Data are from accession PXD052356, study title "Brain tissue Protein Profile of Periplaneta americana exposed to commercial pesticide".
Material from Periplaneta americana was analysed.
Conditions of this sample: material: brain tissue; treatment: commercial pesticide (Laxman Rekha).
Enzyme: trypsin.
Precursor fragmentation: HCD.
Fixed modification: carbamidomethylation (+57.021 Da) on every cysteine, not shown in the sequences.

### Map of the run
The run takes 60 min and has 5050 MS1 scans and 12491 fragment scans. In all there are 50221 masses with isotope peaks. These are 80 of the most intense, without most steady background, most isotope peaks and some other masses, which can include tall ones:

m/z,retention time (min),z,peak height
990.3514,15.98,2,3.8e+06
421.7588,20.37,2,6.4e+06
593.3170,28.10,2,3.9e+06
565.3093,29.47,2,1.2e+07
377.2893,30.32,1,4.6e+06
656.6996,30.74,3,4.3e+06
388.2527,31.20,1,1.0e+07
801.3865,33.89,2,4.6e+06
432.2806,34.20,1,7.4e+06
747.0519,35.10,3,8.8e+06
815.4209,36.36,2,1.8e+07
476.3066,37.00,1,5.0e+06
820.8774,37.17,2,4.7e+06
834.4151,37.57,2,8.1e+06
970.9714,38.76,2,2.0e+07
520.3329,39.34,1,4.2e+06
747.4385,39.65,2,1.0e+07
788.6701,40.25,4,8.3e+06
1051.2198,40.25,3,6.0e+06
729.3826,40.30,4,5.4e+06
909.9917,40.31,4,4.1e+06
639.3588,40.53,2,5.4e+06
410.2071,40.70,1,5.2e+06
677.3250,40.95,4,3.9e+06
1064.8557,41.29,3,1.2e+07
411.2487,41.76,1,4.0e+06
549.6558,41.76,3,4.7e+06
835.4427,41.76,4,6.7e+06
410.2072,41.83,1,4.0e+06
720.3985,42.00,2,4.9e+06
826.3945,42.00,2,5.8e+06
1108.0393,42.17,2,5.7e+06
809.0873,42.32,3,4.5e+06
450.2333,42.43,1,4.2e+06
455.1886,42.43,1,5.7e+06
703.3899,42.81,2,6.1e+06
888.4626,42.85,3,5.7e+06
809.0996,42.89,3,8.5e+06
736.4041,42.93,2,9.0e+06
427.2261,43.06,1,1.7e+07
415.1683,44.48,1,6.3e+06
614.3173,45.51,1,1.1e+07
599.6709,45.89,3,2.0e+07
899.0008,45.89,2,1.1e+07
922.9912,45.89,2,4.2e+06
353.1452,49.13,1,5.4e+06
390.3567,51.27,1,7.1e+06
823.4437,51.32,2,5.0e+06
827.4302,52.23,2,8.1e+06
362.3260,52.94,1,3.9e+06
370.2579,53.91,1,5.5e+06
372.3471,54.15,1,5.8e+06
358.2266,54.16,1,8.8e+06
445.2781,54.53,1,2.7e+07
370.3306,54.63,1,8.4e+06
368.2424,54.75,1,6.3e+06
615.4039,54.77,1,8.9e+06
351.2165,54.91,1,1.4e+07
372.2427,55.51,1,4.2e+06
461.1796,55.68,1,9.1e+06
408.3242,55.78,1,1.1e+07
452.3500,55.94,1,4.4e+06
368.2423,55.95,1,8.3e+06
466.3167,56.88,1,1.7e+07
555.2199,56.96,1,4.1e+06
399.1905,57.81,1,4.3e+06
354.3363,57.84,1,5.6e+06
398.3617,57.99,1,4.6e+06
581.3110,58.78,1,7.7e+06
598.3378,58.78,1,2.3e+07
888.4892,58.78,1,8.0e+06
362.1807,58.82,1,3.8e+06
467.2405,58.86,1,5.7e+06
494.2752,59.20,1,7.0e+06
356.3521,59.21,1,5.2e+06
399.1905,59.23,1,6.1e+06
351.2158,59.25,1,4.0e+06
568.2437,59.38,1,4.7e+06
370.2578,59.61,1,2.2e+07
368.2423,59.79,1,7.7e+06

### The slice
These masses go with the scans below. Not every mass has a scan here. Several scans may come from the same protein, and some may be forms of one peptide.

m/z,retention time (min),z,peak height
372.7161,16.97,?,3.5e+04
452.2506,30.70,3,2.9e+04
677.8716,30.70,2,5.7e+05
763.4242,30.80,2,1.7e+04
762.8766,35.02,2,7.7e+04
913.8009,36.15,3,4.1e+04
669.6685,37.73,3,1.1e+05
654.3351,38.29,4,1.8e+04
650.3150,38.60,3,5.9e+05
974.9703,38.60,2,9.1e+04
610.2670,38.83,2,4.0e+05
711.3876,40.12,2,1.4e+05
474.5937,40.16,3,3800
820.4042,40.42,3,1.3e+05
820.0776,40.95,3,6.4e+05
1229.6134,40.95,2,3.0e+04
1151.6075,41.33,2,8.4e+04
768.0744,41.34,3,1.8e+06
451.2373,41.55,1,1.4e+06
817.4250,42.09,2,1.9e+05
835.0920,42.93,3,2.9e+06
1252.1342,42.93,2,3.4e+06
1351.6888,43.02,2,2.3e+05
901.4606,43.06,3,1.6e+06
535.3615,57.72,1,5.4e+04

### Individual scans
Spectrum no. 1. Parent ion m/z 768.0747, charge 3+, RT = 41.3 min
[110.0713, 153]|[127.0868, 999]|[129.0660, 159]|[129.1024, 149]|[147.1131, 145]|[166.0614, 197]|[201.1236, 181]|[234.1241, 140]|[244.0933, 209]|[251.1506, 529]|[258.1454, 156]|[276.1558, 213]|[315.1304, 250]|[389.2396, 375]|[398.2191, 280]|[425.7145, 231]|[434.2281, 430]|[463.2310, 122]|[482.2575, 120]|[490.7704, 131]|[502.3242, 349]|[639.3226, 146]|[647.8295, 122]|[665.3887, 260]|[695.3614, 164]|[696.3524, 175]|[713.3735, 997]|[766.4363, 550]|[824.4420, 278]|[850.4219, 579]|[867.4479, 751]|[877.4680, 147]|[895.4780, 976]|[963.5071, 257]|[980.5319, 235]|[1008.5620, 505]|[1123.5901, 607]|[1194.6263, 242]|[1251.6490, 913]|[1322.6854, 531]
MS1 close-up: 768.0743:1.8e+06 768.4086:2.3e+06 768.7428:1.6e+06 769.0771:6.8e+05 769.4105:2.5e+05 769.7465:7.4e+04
Labelled peaks:
m/z 147.1131: y1
m/z 276.1558: y2
m/z 389.2396: y3
m/z 502.3242: y4
m/z 665.3887: y5
m/z 766.4363: y6
m/z 895.4780: y7
m/z 1008.5620: y8
m/z 1123.5901: y9
m/z 1194.6263: y10
m/z 1251.6490: y11
m/z 1322.6854: y12
m/z 251.1506: b2
m/z 398.2191: b3
m/z 639.3226: b6
m/z 696.3524: b7
m/z 867.4479: b8
m/z 434.2281: b8++
m/z 980.5319: b9
m/z 490.7704: b9++
m/z 647.8295: b13++
m/z 129.1024: y1-H2O
m/z 258.1454: y2-H2O
m/z 877.4680: y7-H2O
m/z 850.4219: b8-NH3
m/z 425.7145: b8-NH3++
m/z 963.5071: b9-NH3
m/z 482.2575: b9-NH3++
m/z 695.3614: b14-H2O++
m/z 129.0660: internal AG
m/z 244.0933: internal GAD
m/z 315.1304: internal AGAD
m/z 110.0713: imm(H)
Call: IHFGPSGK[Carbamyl]LAGADIETYLLEK
ID confidence: 0.90
Source protein: Myosin heavy chain, muscle (ANN_16030, A0ABQ8SHU0)

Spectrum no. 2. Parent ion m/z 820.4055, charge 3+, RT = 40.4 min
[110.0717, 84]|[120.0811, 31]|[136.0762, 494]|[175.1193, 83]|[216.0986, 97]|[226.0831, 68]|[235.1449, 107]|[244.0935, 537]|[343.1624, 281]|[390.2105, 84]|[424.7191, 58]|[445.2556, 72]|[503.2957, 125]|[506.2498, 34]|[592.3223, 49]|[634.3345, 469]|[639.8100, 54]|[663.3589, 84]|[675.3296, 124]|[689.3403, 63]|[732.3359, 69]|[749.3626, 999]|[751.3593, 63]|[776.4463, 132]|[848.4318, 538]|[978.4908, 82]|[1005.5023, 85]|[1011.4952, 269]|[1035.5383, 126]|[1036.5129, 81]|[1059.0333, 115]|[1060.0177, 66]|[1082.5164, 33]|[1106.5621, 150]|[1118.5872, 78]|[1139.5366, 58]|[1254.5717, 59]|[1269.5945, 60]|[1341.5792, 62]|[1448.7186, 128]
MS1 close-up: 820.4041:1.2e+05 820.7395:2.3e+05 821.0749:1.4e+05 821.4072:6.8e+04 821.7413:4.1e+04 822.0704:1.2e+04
Labelled peaks:
m/z 175.1193: y1
m/z 390.2105: y3
m/z 503.2957: y4
m/z 634.3345: y5
m/z 749.3626: y6
m/z 848.4318: y7
m/z 424.7191: y7++
m/z 1011.4952: y8
m/z 506.2498: y8++
m/z 1254.5717: y11
m/z 1059.0333: y19++
m/z 244.0935: b2
m/z 343.1624: b3
m/z 689.3403: b13++
m/z 1448.7186: b14
m/z 732.3359: y6-NH3
m/z 226.0831: b2-H2O
m/z 216.0986: a2
m/z 445.2556: internal PPHI
m/z 592.3223: internal PPHIF
m/z 663.3589: internal PPHIFA
m/z 110.0717: imm(H)
m/z 120.0811: imm(F)
m/z 136.0762: imm(Y)
Call: NEVPPHIFAISDGAYVN[Deamidated]MLTNR
ID confidence: 0.99
Source protein: Myosin heavy chain, muscle (ANN_16030, A0ABQ8SHU0)

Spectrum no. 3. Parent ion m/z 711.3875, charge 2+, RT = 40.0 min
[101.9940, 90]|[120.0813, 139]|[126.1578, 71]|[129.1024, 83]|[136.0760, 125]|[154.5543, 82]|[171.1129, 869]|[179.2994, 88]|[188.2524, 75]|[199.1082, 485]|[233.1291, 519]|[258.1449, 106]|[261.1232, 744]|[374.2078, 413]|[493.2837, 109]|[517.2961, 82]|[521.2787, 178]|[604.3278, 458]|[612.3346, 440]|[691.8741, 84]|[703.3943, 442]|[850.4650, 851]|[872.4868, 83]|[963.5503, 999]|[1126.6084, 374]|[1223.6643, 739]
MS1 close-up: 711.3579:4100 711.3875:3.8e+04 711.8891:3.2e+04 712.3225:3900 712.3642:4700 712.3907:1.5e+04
Labelled peaks:
m/z 517.2961: y4
m/z 604.3278: y5
m/z 703.3943: y6
m/z 850.4650: y7
m/z 963.5503: y8
m/z 1126.6084: y9
m/z 1223.6643: y10
m/z 612.3346: y10++
m/z 199.1082: b2
m/z 129.1024: y1-H2O
m/z 258.1449: y2-NH3
m/z 171.1129: a2
m/z 233.1291: internal PY-CO
m/z 261.1232: internal PY
m/z 374.2078: internal PYL
m/z 120.0813: imm(F)
m/z 136.0760: imm(Y)
Call: PTPYLFVSLEQK
ID confidence: 0.99
Source protein: Myosin heavy chain, muscle (ANN_16030, A0ABQ8SHU0)

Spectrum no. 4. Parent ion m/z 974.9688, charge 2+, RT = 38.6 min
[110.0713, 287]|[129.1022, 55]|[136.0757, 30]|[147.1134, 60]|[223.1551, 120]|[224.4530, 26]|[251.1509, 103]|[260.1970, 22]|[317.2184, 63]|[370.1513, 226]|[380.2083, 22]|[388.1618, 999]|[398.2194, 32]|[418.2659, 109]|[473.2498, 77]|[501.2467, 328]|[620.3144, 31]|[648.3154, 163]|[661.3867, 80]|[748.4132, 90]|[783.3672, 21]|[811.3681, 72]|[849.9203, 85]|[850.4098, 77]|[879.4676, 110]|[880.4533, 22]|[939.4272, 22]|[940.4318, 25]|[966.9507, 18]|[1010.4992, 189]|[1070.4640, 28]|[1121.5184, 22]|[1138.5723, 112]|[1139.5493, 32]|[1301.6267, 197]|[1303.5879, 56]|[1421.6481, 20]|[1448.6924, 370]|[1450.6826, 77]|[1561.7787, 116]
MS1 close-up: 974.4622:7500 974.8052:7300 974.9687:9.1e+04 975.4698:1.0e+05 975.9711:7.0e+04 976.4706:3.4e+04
Labelled peaks:
m/z 147.1134: y1
m/z 260.1970: y2
m/z 317.2184: y3
m/z 418.2659: y4
m/z 661.3867: y7
m/z 748.4132: y8
m/z 879.4676: y9
m/z 1010.4992: y10
m/z 1138.5723: y11
m/z 1301.6267: y12
m/z 1448.6924: y13
m/z 1561.7787: y14
m/z 849.9203: y15++
m/z 388.1618: b3
m/z 501.2467: b4
m/z 648.3154: b5
m/z 811.3681: b6
m/z 939.4272: b7
m/z 1070.4640: b8
m/z 129.1022: y1-H2O
m/z 1121.5184: y11-NH3
m/z 370.1513: b3-H2O
m/z 473.2498: a4
m/z 223.1551: internal HI-CO
m/z 251.1509: internal HI
m/z 398.2194: internal HIF
m/z 110.0713: imm(H)
m/z 136.0757: imm(Y)
m/z 940.4318: b7 iso1
Call: SYHIFYQMMSGSVTGLK
ID confidence: 0.99
Source protein: Myosin heavy chain, muscle (ANN_16030, A0ABQ8SHU0)

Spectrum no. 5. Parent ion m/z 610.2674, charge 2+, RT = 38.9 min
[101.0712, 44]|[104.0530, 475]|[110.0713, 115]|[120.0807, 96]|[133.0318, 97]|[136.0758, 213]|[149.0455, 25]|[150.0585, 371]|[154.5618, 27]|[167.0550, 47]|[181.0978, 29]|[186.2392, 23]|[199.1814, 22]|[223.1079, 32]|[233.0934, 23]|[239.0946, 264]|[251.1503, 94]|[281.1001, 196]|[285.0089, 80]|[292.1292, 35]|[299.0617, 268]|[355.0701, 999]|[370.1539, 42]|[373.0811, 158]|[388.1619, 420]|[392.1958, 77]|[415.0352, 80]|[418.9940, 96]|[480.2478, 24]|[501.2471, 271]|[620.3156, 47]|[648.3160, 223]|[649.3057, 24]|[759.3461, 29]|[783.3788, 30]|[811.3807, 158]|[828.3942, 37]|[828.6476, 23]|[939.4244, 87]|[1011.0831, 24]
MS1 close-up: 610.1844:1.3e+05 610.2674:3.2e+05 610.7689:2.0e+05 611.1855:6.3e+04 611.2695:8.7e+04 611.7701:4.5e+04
Against scan 4, this peptide measures about 729.40 Da lighter. Shared peaks include scan 4's b3, b4, b5 and b6. Moved by the same mass: that scan's y10 to 281.1001 (y2 here).
Labelled peaks:
m/z 150.0585: y1
m/z 281.1001: y2
m/z 388.1619: b3
m/z 501.2471: b4
m/z 648.3160: b5
m/z 811.3807: b6
m/z 233.0934: b2-H2O
m/z 370.1539: b3-H2O
m/z 223.1079: a2
m/z 251.1503: internal HI
m/z 292.1292: internal YQ
m/z 101.0712: imm(Q)
m/z 104.0530: imm(M)
m/z 110.0713: imm(H)
m/z 120.0807: imm(F)
m/z 136.0758: imm(Y)
Call: SYHIFYQMM
ID confidence: 0.99
Source protein: Myosin heavy chain, muscle (ANN_16030, A0ABQ8SHU0)

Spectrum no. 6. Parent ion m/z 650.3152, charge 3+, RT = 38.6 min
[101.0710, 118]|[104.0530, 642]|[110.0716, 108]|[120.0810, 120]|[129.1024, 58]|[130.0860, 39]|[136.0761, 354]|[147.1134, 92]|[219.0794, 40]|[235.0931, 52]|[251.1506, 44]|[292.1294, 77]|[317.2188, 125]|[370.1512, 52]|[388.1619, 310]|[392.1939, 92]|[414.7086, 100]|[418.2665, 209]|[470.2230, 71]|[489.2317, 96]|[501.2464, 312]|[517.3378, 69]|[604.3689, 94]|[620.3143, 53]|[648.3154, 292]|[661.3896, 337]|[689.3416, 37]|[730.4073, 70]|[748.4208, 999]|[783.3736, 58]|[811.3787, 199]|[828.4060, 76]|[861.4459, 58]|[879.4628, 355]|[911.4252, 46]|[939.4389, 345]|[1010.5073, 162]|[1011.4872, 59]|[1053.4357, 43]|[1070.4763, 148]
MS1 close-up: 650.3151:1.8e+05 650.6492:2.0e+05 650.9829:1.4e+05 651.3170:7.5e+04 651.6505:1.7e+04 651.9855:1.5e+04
The same neutral mass as scan 4, at another charge and at about the same time. Shared peaks include scan 4's b8, y1, y3, y4, y7, y8, y9 and y10.
Labelled peaks:
m/z 147.1134: y1
m/z 317.2188: y3
m/z 418.2665: y4
m/z 517.3378: y5
m/z 604.3689: y6
m/z 661.3896: y7
m/z 748.4208: y8
m/z 879.4628: y9
m/z 1010.5073: y10
m/z 388.1619: b3
m/z 501.2464: b4
m/z 648.3154: b5
m/z 811.3787: b6
m/z 939.4389: b7
m/z 470.2230: b7++
m/z 1070.4763: b8
m/z 129.1024: y1-H2O
m/z 130.0860: y1-NH3
m/z 730.4073: y8-H2O
m/z 861.4459: y9-H2O
m/z 370.1512: b3-H2O
m/z 219.0794: internal MS
m/z 251.1506: internal HI
m/z 292.1294: internal YQ
m/z 101.0710: imm(Q)
m/z 104.0530: imm(M)
m/z 110.0716: imm(H)
m/z 120.0810: imm(F)
m/z 136.0761: imm(Y)
Call: SYHIFYQMMSGSVTGLK
ID confidence: 0.99
Source protein: Myosin heavy chain, muscle (ANN_16030, A0ABQ8SHU0)

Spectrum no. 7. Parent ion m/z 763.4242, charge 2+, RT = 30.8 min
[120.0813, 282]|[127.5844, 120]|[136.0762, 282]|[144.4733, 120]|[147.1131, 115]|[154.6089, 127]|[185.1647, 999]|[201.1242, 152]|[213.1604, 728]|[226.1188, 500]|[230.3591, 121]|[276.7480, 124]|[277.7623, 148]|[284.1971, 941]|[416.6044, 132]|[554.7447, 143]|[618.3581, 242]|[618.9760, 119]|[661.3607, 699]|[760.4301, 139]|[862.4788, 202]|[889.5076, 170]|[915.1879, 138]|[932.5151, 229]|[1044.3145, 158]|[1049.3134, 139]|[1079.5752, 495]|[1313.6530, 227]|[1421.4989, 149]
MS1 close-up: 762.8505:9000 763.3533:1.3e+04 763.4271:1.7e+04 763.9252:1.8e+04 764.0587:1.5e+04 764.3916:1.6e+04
Labelled peaks:
m/z 147.1131: y1
m/z 661.3607: y6
m/z 760.4301: y7
m/z 932.5151: y9
m/z 1079.5752: y10
m/z 213.1604: b2
m/z 284.1971: b3
m/z 185.1647: a2
m/z 201.1242: internal TV
m/z 120.0813: imm(F)
m/z 136.0762: imm(Y)
Call: VIAYFATVGASQK[Carbamyl]K
ID confidence: 0.85
Other candidates: something unlisted [0.15]
Source protein: Myosin heavy chain, muscle (ANN_16030, A0ABQ8SHU0)

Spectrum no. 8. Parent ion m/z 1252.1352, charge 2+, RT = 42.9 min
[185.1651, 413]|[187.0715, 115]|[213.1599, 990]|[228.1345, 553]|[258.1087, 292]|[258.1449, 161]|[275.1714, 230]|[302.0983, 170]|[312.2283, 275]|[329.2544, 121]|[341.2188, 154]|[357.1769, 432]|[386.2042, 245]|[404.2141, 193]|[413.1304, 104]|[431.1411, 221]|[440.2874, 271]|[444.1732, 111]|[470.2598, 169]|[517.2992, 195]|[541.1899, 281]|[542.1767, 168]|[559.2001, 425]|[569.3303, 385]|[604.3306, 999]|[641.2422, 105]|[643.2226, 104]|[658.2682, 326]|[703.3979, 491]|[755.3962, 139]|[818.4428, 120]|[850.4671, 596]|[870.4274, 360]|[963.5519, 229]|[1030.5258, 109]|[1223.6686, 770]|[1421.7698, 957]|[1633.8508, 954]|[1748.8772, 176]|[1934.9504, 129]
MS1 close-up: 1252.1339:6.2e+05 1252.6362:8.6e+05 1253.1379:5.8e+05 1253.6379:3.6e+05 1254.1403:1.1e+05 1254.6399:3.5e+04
Compared with scan 3, this peptide measures about 1081.50 Da heavier. The peaks in common include that scan's y4, y5, y6, y7, y8 and y10.
Labelled peaks:
m/z 275.1714: y2
m/z 404.2141: y3
m/z 517.2992: y4
m/z 604.3306: y5
m/z 703.3979: y6
m/z 850.4671: y7
m/z 963.5519: y8
m/z 1223.6686: y10
m/z 1421.7698: y12
m/z 1633.8508: y14
m/z 1748.8772: y15
m/z 1934.9504: y17
m/z 213.1599: b2
m/z 312.2283: b3
m/z 440.2874: b4
m/z 569.3303: b5
m/z 755.3962: b7
m/z 870.4274: b8
m/z 258.1449: y2-NH3
m/z 386.2042: y3-H2O
m/z 185.1651: a2
m/z 187.0715: internal EG
m/z 228.1345: internal VQ
m/z 258.1087: internal QE
m/z 302.0983: internal GED
m/z 341.2188: internal IVQ
m/z 357.1769: internal VQE
m/z 431.1411: internal EGED
m/z 444.1732: internal QEGE
m/z 470.2598: internal IVQE
Call: VIVQEGEDPDPTPYLFVSLEQK
ID confidence: 0.99
Source protein: Myosin heavy chain, muscle (ANN_16030, A0ABQ8SHU0)

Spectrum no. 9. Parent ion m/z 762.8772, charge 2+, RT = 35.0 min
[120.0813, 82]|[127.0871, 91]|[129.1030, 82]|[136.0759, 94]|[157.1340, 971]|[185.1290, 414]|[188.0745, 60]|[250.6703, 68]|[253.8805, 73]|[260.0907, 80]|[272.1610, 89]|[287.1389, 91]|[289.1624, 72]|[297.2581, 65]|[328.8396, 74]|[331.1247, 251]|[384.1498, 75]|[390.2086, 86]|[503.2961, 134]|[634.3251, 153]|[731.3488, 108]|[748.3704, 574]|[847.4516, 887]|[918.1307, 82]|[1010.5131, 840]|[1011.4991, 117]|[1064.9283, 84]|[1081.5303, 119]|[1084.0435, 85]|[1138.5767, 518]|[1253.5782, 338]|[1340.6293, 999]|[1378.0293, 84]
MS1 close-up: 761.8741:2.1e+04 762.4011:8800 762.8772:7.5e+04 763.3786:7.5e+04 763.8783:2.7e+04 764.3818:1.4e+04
Relative to scan 2, this peptide measures about 934.45 Da lighter. The peaks in common include scan 2's y3, y4 and y5.
Labelled peaks:
m/z 289.1624: y2
m/z 390.2086: y3
m/z 503.2961: y4
m/z 634.3251: y5
m/z 748.3704: y6
m/z 847.4516: y7
m/z 1010.5131: y8
m/z 1081.5303: y9
m/z 1138.5767: y10
m/z 1253.5782: y11
m/z 1340.6293: y12
m/z 185.1290: b2
m/z 272.1610: b3
m/z 731.3488: y6-NH3
m/z 157.1340: a2
m/z 260.0907: internal SDG
m/z 331.1247: internal SDGA
m/z 136.0759: imm(Y)
Call: AISDGAYVNMLTNR
ID confidence: 0.99
Source protein: Myosin heavy chain, muscle (ANN_16030, A0ABQ8SHU0)

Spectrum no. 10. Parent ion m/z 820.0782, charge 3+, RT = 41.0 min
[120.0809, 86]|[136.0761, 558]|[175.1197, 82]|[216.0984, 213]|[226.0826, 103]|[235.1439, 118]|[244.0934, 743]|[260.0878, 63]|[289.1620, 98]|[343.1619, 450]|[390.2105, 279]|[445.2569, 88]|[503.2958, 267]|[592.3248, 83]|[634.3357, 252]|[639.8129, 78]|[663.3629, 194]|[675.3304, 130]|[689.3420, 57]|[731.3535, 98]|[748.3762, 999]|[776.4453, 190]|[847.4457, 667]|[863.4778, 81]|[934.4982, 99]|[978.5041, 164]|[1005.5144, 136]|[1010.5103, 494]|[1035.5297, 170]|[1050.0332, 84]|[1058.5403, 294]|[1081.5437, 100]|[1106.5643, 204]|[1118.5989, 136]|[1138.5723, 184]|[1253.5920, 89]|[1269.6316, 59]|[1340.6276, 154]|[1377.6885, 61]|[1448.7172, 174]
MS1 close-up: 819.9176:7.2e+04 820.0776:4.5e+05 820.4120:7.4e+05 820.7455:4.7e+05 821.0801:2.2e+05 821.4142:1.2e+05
Relative to scan 2, the neutral mass is about 0.98 Da lighter. The peaks in common include scan 2's b2, b3, b13++, b14, y1, y3, y4 and y5. Shifted by that mass, divided by the ion's charge: that scan's y6 to 748.3762, y7 to 847.4457, y8 to 1010.5103, y11 to 1253.5920, y19++ to 1058.5403.
Labelled peaks:
m/z 175.1197: y1
m/z 289.1620: y2
m/z 390.2105: y3
m/z 503.2958: y4
m/z 634.3357: y5
m/z 748.3762: y6
m/z 847.4457: y7
m/z 1010.5103: y8
m/z 1081.5437: y9
m/z 1138.5723: y10
m/z 1253.5920: y11
m/z 1340.6276: y12
m/z 1058.5403: y19++
m/z 244.0934: b2
m/z 343.1619: b3
m/z 1005.5144: b9
m/z 1118.5989: b10
m/z 1377.6885: b13
m/z 689.3420: b13++
m/z 1448.7172: b14
m/z 731.3535: y6-NH3
m/z 1050.0332: y19-NH3++
m/z 226.0826: b2-H2O
m/z 216.0984: a2
m/z 260.0878: internal SDG
m/z 445.2569: internal PPHI
m/z 592.3248: internal PPHIF
m/z 663.3629: internal PPHIFA
m/z 120.0809: imm(F)
m/z 136.0761: imm(Y)
Call: NEVPPHIFAISDGAYVNMLTNR
ID confidence: 0.99
Source protein: Myosin heavy chain, muscle (ANN_16030, A0ABQ8SHU0)

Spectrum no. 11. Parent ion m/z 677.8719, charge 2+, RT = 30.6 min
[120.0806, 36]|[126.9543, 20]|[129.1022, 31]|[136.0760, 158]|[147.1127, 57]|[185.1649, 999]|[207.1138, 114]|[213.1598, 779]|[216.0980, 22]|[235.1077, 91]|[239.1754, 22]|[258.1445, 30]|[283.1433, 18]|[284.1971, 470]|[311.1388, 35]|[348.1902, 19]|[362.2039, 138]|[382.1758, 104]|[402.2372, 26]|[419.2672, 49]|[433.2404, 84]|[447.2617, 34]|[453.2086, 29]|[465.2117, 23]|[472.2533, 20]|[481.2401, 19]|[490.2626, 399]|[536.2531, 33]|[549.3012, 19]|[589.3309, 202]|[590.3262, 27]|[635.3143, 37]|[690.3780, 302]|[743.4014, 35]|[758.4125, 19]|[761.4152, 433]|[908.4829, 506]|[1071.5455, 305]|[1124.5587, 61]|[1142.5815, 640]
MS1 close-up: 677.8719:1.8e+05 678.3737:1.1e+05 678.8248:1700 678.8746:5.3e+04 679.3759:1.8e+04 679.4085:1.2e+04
Against scan 7, the neutral mass is about 171.10 Da lighter. The peaks in common include that scan's b2, b3 and y1. Moved by the same mass: that scan's y6 to 490.2626 (y5 here), y7 to 589.3309 (y6 here), y9 to 761.4152 (y8 here), y10 to 908.4829 (y9 here).
Labelled peaks:
m/z 147.1127: y1
m/z 362.2039: y3
m/z 433.2404: y4
m/z 490.2626: y5
m/z 589.3309: y6
m/z 690.3780: y7
m/z 761.4152: y8
m/z 908.4829: y9
m/z 1071.5455: y10
m/z 1142.5815: y11
m/z 213.1598: b2
m/z 284.1971: b3
m/z 447.2617: b4
m/z 129.1022: y1-H2O
m/z 258.1445: y2-NH3
m/z 472.2533: y5-H2O
m/z 743.4014: y8-H2O
m/z 185.1649: a2
m/z 419.2672: a4
m/z 207.1138: internal AY-CO
m/z 216.0980: internal SQ
m/z 235.1077: internal AY
m/z 283.1433: internal YF-CO
m/z 311.1388: internal YF
m/z 348.1902: internal IAY
m/z 382.1758: internal AYF
m/z 120.0806: imm(F)
m/z 136.0760: imm(Y)
Call: VIAYFATVGASQK
ID confidence: 0.99
Source protein: Myosin heavy chain, muscle (ANN_16030, A0ABQ8SHU0)

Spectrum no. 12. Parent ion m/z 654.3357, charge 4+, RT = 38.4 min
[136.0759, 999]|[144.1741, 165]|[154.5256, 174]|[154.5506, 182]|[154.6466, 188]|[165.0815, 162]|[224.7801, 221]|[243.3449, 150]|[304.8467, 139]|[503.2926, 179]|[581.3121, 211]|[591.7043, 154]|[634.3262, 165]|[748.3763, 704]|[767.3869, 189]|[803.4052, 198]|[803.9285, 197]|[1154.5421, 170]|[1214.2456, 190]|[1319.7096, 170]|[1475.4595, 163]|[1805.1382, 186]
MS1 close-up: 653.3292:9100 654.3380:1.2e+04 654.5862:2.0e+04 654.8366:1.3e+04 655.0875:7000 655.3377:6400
Against scan 10, this peptide measures about 156.10 Da heavier. The peaks in common include that scan's y4, y5 and y6. Moved by the same mass, divided by the ion's charge: scan 10's b13++ to 767.3869 (b14++ here).
Labelled peaks:
m/z 503.2926: y4
m/z 634.3262: y5
m/z 748.3763: y6
m/z 581.3121: b10++
m/z 767.3869: b14++
m/z 136.0759: imm(Y)
Call: RNEVPPHIFAISDGAYVNMLTNR
ID confidence: 0.60
Other candidates: something unlisted [0.40]
Source protein: Myosin heavy chain, muscle (ANN_16030, A0ABQ8SHU0), if the peptide is right

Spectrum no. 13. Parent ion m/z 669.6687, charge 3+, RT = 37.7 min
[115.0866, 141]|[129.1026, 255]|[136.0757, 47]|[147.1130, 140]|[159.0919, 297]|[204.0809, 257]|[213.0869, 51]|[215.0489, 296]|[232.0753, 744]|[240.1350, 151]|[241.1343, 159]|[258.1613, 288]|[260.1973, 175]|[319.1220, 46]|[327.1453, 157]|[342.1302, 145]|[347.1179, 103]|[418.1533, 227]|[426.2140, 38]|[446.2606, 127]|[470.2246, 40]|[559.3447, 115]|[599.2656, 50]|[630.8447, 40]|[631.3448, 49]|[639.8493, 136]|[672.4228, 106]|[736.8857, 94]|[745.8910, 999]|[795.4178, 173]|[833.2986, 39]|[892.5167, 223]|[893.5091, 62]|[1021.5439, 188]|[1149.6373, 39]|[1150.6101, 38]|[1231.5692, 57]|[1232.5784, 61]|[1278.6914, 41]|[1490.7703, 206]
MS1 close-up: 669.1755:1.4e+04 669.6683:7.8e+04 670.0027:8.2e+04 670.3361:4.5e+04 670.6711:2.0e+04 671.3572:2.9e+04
Labelled peaks:
m/z 147.1130: y1
m/z 260.1973: y2
m/z 446.2606: y4
m/z 559.3447: y5
m/z 672.4228: y6
m/z 892.5167: y8
m/z 1021.5439: y9
m/z 1149.6373: y10
m/z 1278.6914: y11
m/z 639.8493: y11++
m/z 1490.7703: y13
m/z 745.8910: y13++
m/z 795.4178: y14++
m/z 232.0753: b2
m/z 418.1533: b3
m/z 129.1026: y1-H2O
m/z 630.8447: y11-H2O++
m/z 631.3448: y11-NH3++
m/z 736.8857: y13-H2O++
m/z 204.0809: a2
m/z 213.0869: internal PD
m/z 319.1220: internal CW-CO
m/z 342.1302: internal PDE
m/z 347.1179: internal CW
m/z 470.2246: internal PDEK
m/z 599.2656: internal PDEKE
m/z 136.0757: imm(Y)
m/z 159.0919: imm(W)
Call: ACWVPDEKEGYLLGEIK
ID confidence: 0.99
Source protein: Myosin heavy chain, muscle (ANN_16030, A0ABQ8SHU0)

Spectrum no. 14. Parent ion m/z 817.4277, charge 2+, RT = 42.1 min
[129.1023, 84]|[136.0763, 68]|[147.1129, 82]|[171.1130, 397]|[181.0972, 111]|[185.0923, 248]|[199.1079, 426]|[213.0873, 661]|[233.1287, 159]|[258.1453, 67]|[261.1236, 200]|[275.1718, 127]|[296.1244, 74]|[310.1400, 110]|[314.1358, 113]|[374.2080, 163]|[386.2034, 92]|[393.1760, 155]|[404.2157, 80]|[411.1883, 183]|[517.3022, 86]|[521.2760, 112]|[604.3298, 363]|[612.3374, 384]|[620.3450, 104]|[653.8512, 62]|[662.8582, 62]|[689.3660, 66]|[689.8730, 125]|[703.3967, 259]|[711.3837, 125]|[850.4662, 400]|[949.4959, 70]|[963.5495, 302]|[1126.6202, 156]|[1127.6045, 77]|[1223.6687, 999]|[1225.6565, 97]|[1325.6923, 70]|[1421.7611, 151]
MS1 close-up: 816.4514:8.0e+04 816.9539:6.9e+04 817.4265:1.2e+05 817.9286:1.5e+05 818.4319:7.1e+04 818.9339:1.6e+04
Against scan 3, this peptide measures about 212.08 Da heavier. Recurring here: that scan's y4, y5, y6, y7, y8, y9, y10 and y10++. Shifted by that mass: scan 3's b2 to 411.1883 (b4 here).
Labelled peaks:
m/z 147.1129: y1
m/z 275.1718: y2
m/z 404.2157: y3
m/z 517.3022: y4
m/z 604.3298: y5
m/z 703.3967: y6
m/z 850.4662: y7
m/z 963.5495: y8
m/z 1126.6202: y9
m/z 1223.6687: y10
m/z 612.3374: y10++
m/z 662.8582: y11++
m/z 1421.7611: y12
m/z 711.3837: y12++
m/z 213.0873: b2
m/z 310.1400: b3
m/z 411.1883: b4
m/z 129.1023: y1-H2O
m/z 258.1453: y2-NH3
m/z 386.2034: y3-H2O
m/z 653.8512: y11-H2O++
m/z 393.1760: b4-H2O
m/z 185.0923: a2
m/z 171.1130: internal PT-CO
m/z 181.0972: internal PT-H2O
m/z 199.1079: internal PT
m/z 233.1287: internal PY-CO
m/z 261.1236: internal PY
m/z 296.1244: internal DPT-H2O
m/z 314.1358: internal DPT
m/z 374.2080: internal PYL
m/z 521.2760: internal PYLF
m/z 620.3450: internal PYLFV
m/z 136.0763: imm(Y)
Call: PDPTPYLFVSLEQK
ID confidence: 0.99
Source protein: Myosin heavy chain, muscle (ANN_16030, A0ABQ8SHU0)

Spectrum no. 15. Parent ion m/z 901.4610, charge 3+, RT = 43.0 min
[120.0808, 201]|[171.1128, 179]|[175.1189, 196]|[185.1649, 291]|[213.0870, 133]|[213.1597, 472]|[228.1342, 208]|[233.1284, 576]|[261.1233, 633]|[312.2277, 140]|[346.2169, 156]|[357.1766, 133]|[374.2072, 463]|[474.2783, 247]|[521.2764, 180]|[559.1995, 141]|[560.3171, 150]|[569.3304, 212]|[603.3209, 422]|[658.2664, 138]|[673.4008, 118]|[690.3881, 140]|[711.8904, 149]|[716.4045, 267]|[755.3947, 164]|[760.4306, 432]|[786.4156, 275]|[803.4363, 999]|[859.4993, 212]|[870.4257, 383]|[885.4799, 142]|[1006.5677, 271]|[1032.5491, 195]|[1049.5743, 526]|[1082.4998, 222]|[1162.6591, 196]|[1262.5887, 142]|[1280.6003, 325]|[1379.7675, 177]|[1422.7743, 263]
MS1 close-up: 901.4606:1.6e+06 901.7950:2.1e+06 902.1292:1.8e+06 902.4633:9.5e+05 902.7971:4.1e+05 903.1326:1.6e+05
Compared with scan 8, the neutral mass is about 199.11 Da heavier. Shared peaks include scan 8's b2, b3, b5, b7 and b8. Moved by the same mass: that scan's y2 to 474.2783 (y3 here), y3 to 603.3209 (y4 here), y4 to 716.4045 (y5 here), y5 to 803.4363 (y6 here), y7 to 1049.5743 (y8 here).
Labelled peaks:
m/z 175.1189: y1
m/z 346.2169: y2
m/z 474.2783: y3
m/z 603.3209: y4
m/z 716.4045: y5
m/z 803.4363: y6
m/z 1049.5743: y8
m/z 1162.6591: y9
m/z 1422.7743: y11
m/z 711.8904: y11++
m/z 213.1597: b2
m/z 312.2277: b3
m/z 569.3304: b5
m/z 755.3947: b7
m/z 870.4257: b8
m/z 1082.4998: b10
m/z 1280.6003: b12
m/z 786.4156: y6-NH3
m/z 885.4799: y7-NH3
m/z 1032.5491: y8-NH3
m/z 1262.5887: b12-H2O
m/z 185.1649: a2
m/z 213.0870: internal DP
m/z 228.1342: internal VQ
m/z 233.1284: internal PY-CO
m/z 261.1233: internal PY
m/z 357.1766: internal VQE
m/z 374.2072: internal PYL
m/z 521.2764: internal PYLF
m/z 120.0808: imm(F)
Call: VIVQEGEDPDPTPYLFVSLEQK[Carbamyl]R
ID confidence: 0.90
Source protein: Myosin heavy chain, muscle (ANN_16030, A0ABQ8SHU0)

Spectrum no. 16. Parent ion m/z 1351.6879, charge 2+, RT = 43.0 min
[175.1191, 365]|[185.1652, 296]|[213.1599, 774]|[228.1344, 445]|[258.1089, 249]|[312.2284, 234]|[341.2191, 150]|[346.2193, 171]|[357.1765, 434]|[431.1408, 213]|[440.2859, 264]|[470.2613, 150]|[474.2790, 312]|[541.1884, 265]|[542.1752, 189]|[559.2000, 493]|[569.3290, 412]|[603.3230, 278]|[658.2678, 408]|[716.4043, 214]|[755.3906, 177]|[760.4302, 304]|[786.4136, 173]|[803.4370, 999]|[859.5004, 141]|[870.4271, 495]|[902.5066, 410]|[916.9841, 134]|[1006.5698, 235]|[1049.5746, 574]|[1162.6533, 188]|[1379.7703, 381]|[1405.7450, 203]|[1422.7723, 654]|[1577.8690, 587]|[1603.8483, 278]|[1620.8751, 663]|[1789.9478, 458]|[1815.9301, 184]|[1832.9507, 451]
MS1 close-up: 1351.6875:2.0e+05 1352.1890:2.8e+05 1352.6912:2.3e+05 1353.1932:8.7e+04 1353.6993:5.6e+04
The same neutral mass as scan 15, at another charge and at about the same time. Recurring here: scan 15's y2, y3, y4, y5, y6, y8, y9 and y11.
Labelled peaks:
m/z 175.1191: y1
m/z 346.2193: y2
m/z 474.2790: y3
m/z 603.3230: y4
m/z 716.4043: y5
m/z 803.4370: y6
m/z 902.5066: y7
m/z 1049.5746: y8
m/z 1162.6533: y9
m/z 1422.7723: y11
m/z 1620.8751: y13
m/z 1832.9507: y15
m/z 916.9841: y15++
m/z 213.1599: b2
m/z 312.2284: b3
m/z 440.2859: b4
m/z 569.3290: b5
m/z 755.3906: b7
m/z 870.4271: b8
m/z 786.4136: y6-NH3
m/z 1405.7450: y11-NH3
m/z 1603.8483: y13-NH3
m/z 1815.9301: y15-NH3
m/z 185.1652: a2
m/z 228.1344: internal VQ
m/z 258.1089: internal QE
m/z 341.2191: internal IVQ
m/z 357.1765: internal VQE
m/z 431.1408: internal EGED
m/z 470.2613: internal IVQE
Call: VIVQEGEDPDPTPYLFVSLEQK[Carbamyl]R
ID confidence: 0.90
Source protein: Myosin heavy chain, muscle (ANN_16030, A0ABQ8SHU0)

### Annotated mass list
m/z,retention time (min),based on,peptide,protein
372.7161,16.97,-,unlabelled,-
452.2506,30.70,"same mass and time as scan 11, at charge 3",VIAYFATVGASQK,"Myosin heavy chain, muscle (A0ABQ8SHU0)"
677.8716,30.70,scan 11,VIAYFATVGASQK,"Myosin heavy chain, muscle (A0ABQ8SHU0)"
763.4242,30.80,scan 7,VIAYFATVGASQK[Carbamyl]K,"Myosin heavy chain, muscle (A0ABQ8SHU0)"
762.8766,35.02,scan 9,AISDGAYVNMLTNR,"Myosin heavy chain, muscle (A0ABQ8SHU0)"
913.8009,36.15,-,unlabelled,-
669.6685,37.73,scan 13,ACWVPDEKEGYLLGEIK,"Myosin heavy chain, muscle (A0ABQ8SHU0)"
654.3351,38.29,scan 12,RNEVPPHIFAISDGAYVNMLTNR (uncertain),"Myosin heavy chain, muscle (A0ABQ8SHU0), if the peptide is right"
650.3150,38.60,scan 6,SYHIFYQMMSGSVTGLK,"Myosin heavy chain, muscle (A0ABQ8SHU0)"
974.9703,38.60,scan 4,SYHIFYQMMSGSVTGLK,"Myosin heavy chain, muscle (A0ABQ8SHU0)"
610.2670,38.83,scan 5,SYHIFYQMM,"Myosin heavy chain, muscle (A0ABQ8SHU0)"
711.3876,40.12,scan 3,PTPYLFVSLEQK,"Myosin heavy chain, muscle (A0ABQ8SHU0)"
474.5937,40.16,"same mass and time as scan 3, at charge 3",PTPYLFVSLEQK,"Myosin heavy chain, muscle (A0ABQ8SHU0)"
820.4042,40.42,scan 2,NEVPPHIFAISDGAYVN[Deamidated]MLTNR,"Myosin heavy chain, muscle (A0ABQ8SHU0)"
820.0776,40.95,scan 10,NEVPPHIFAISDGAYVNMLTNR,"Myosin heavy chain, muscle (A0ABQ8SHU0)"
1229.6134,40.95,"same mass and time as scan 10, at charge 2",NEVPPHIFAISDGAYVNMLTNR,"Myosin heavy chain, muscle (A0ABQ8SHU0)"
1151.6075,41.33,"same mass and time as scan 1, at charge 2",IHFGPSGK[Carbamyl]LAGADIETYLLEK,"Myosin heavy chain, muscle (A0ABQ8SHU0)"
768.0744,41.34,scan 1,IHFGPSGK[Carbamyl]LAGADIETYLLEK,"Myosin heavy chain, muscle (A0ABQ8SHU0)"
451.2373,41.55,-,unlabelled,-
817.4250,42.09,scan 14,PDPTPYLFVSLEQK,"Myosin heavy chain, muscle (A0ABQ8SHU0)"
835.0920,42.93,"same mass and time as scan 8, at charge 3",VIVQEGEDPDPTPYLFVSLEQK,"Myosin heavy chain, muscle (A0ABQ8SHU0)"
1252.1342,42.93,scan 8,VIVQEGEDPDPTPYLFVSLEQK,"Myosin heavy chain, muscle (A0ABQ8SHU0)"
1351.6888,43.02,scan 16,VIVQEGEDPDPTPYLFVSLEQK[Carbamyl]R,"Myosin heavy chain, muscle (A0ABQ8SHU0)"
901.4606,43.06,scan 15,VIVQEGEDPDPTPYLFVSLEQK[Carbamyl]R,"Myosin heavy chain, muscle (A0ABQ8SHU0)"
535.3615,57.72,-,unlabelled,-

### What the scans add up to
- Scans 1, 2, 3, 4, 5, 6, 7, 8, 9, 10, 11, 13, 14, 15 and 16: 12 peptides of Myosin heavy chain, muscle (ANN_16030, A0ABQ8SHU0). These scans cover residues 4-26, 38-54, 198-219, 241-254, 299-319 and 331-347 of its 2648 residues. Scan 12 may belong here too.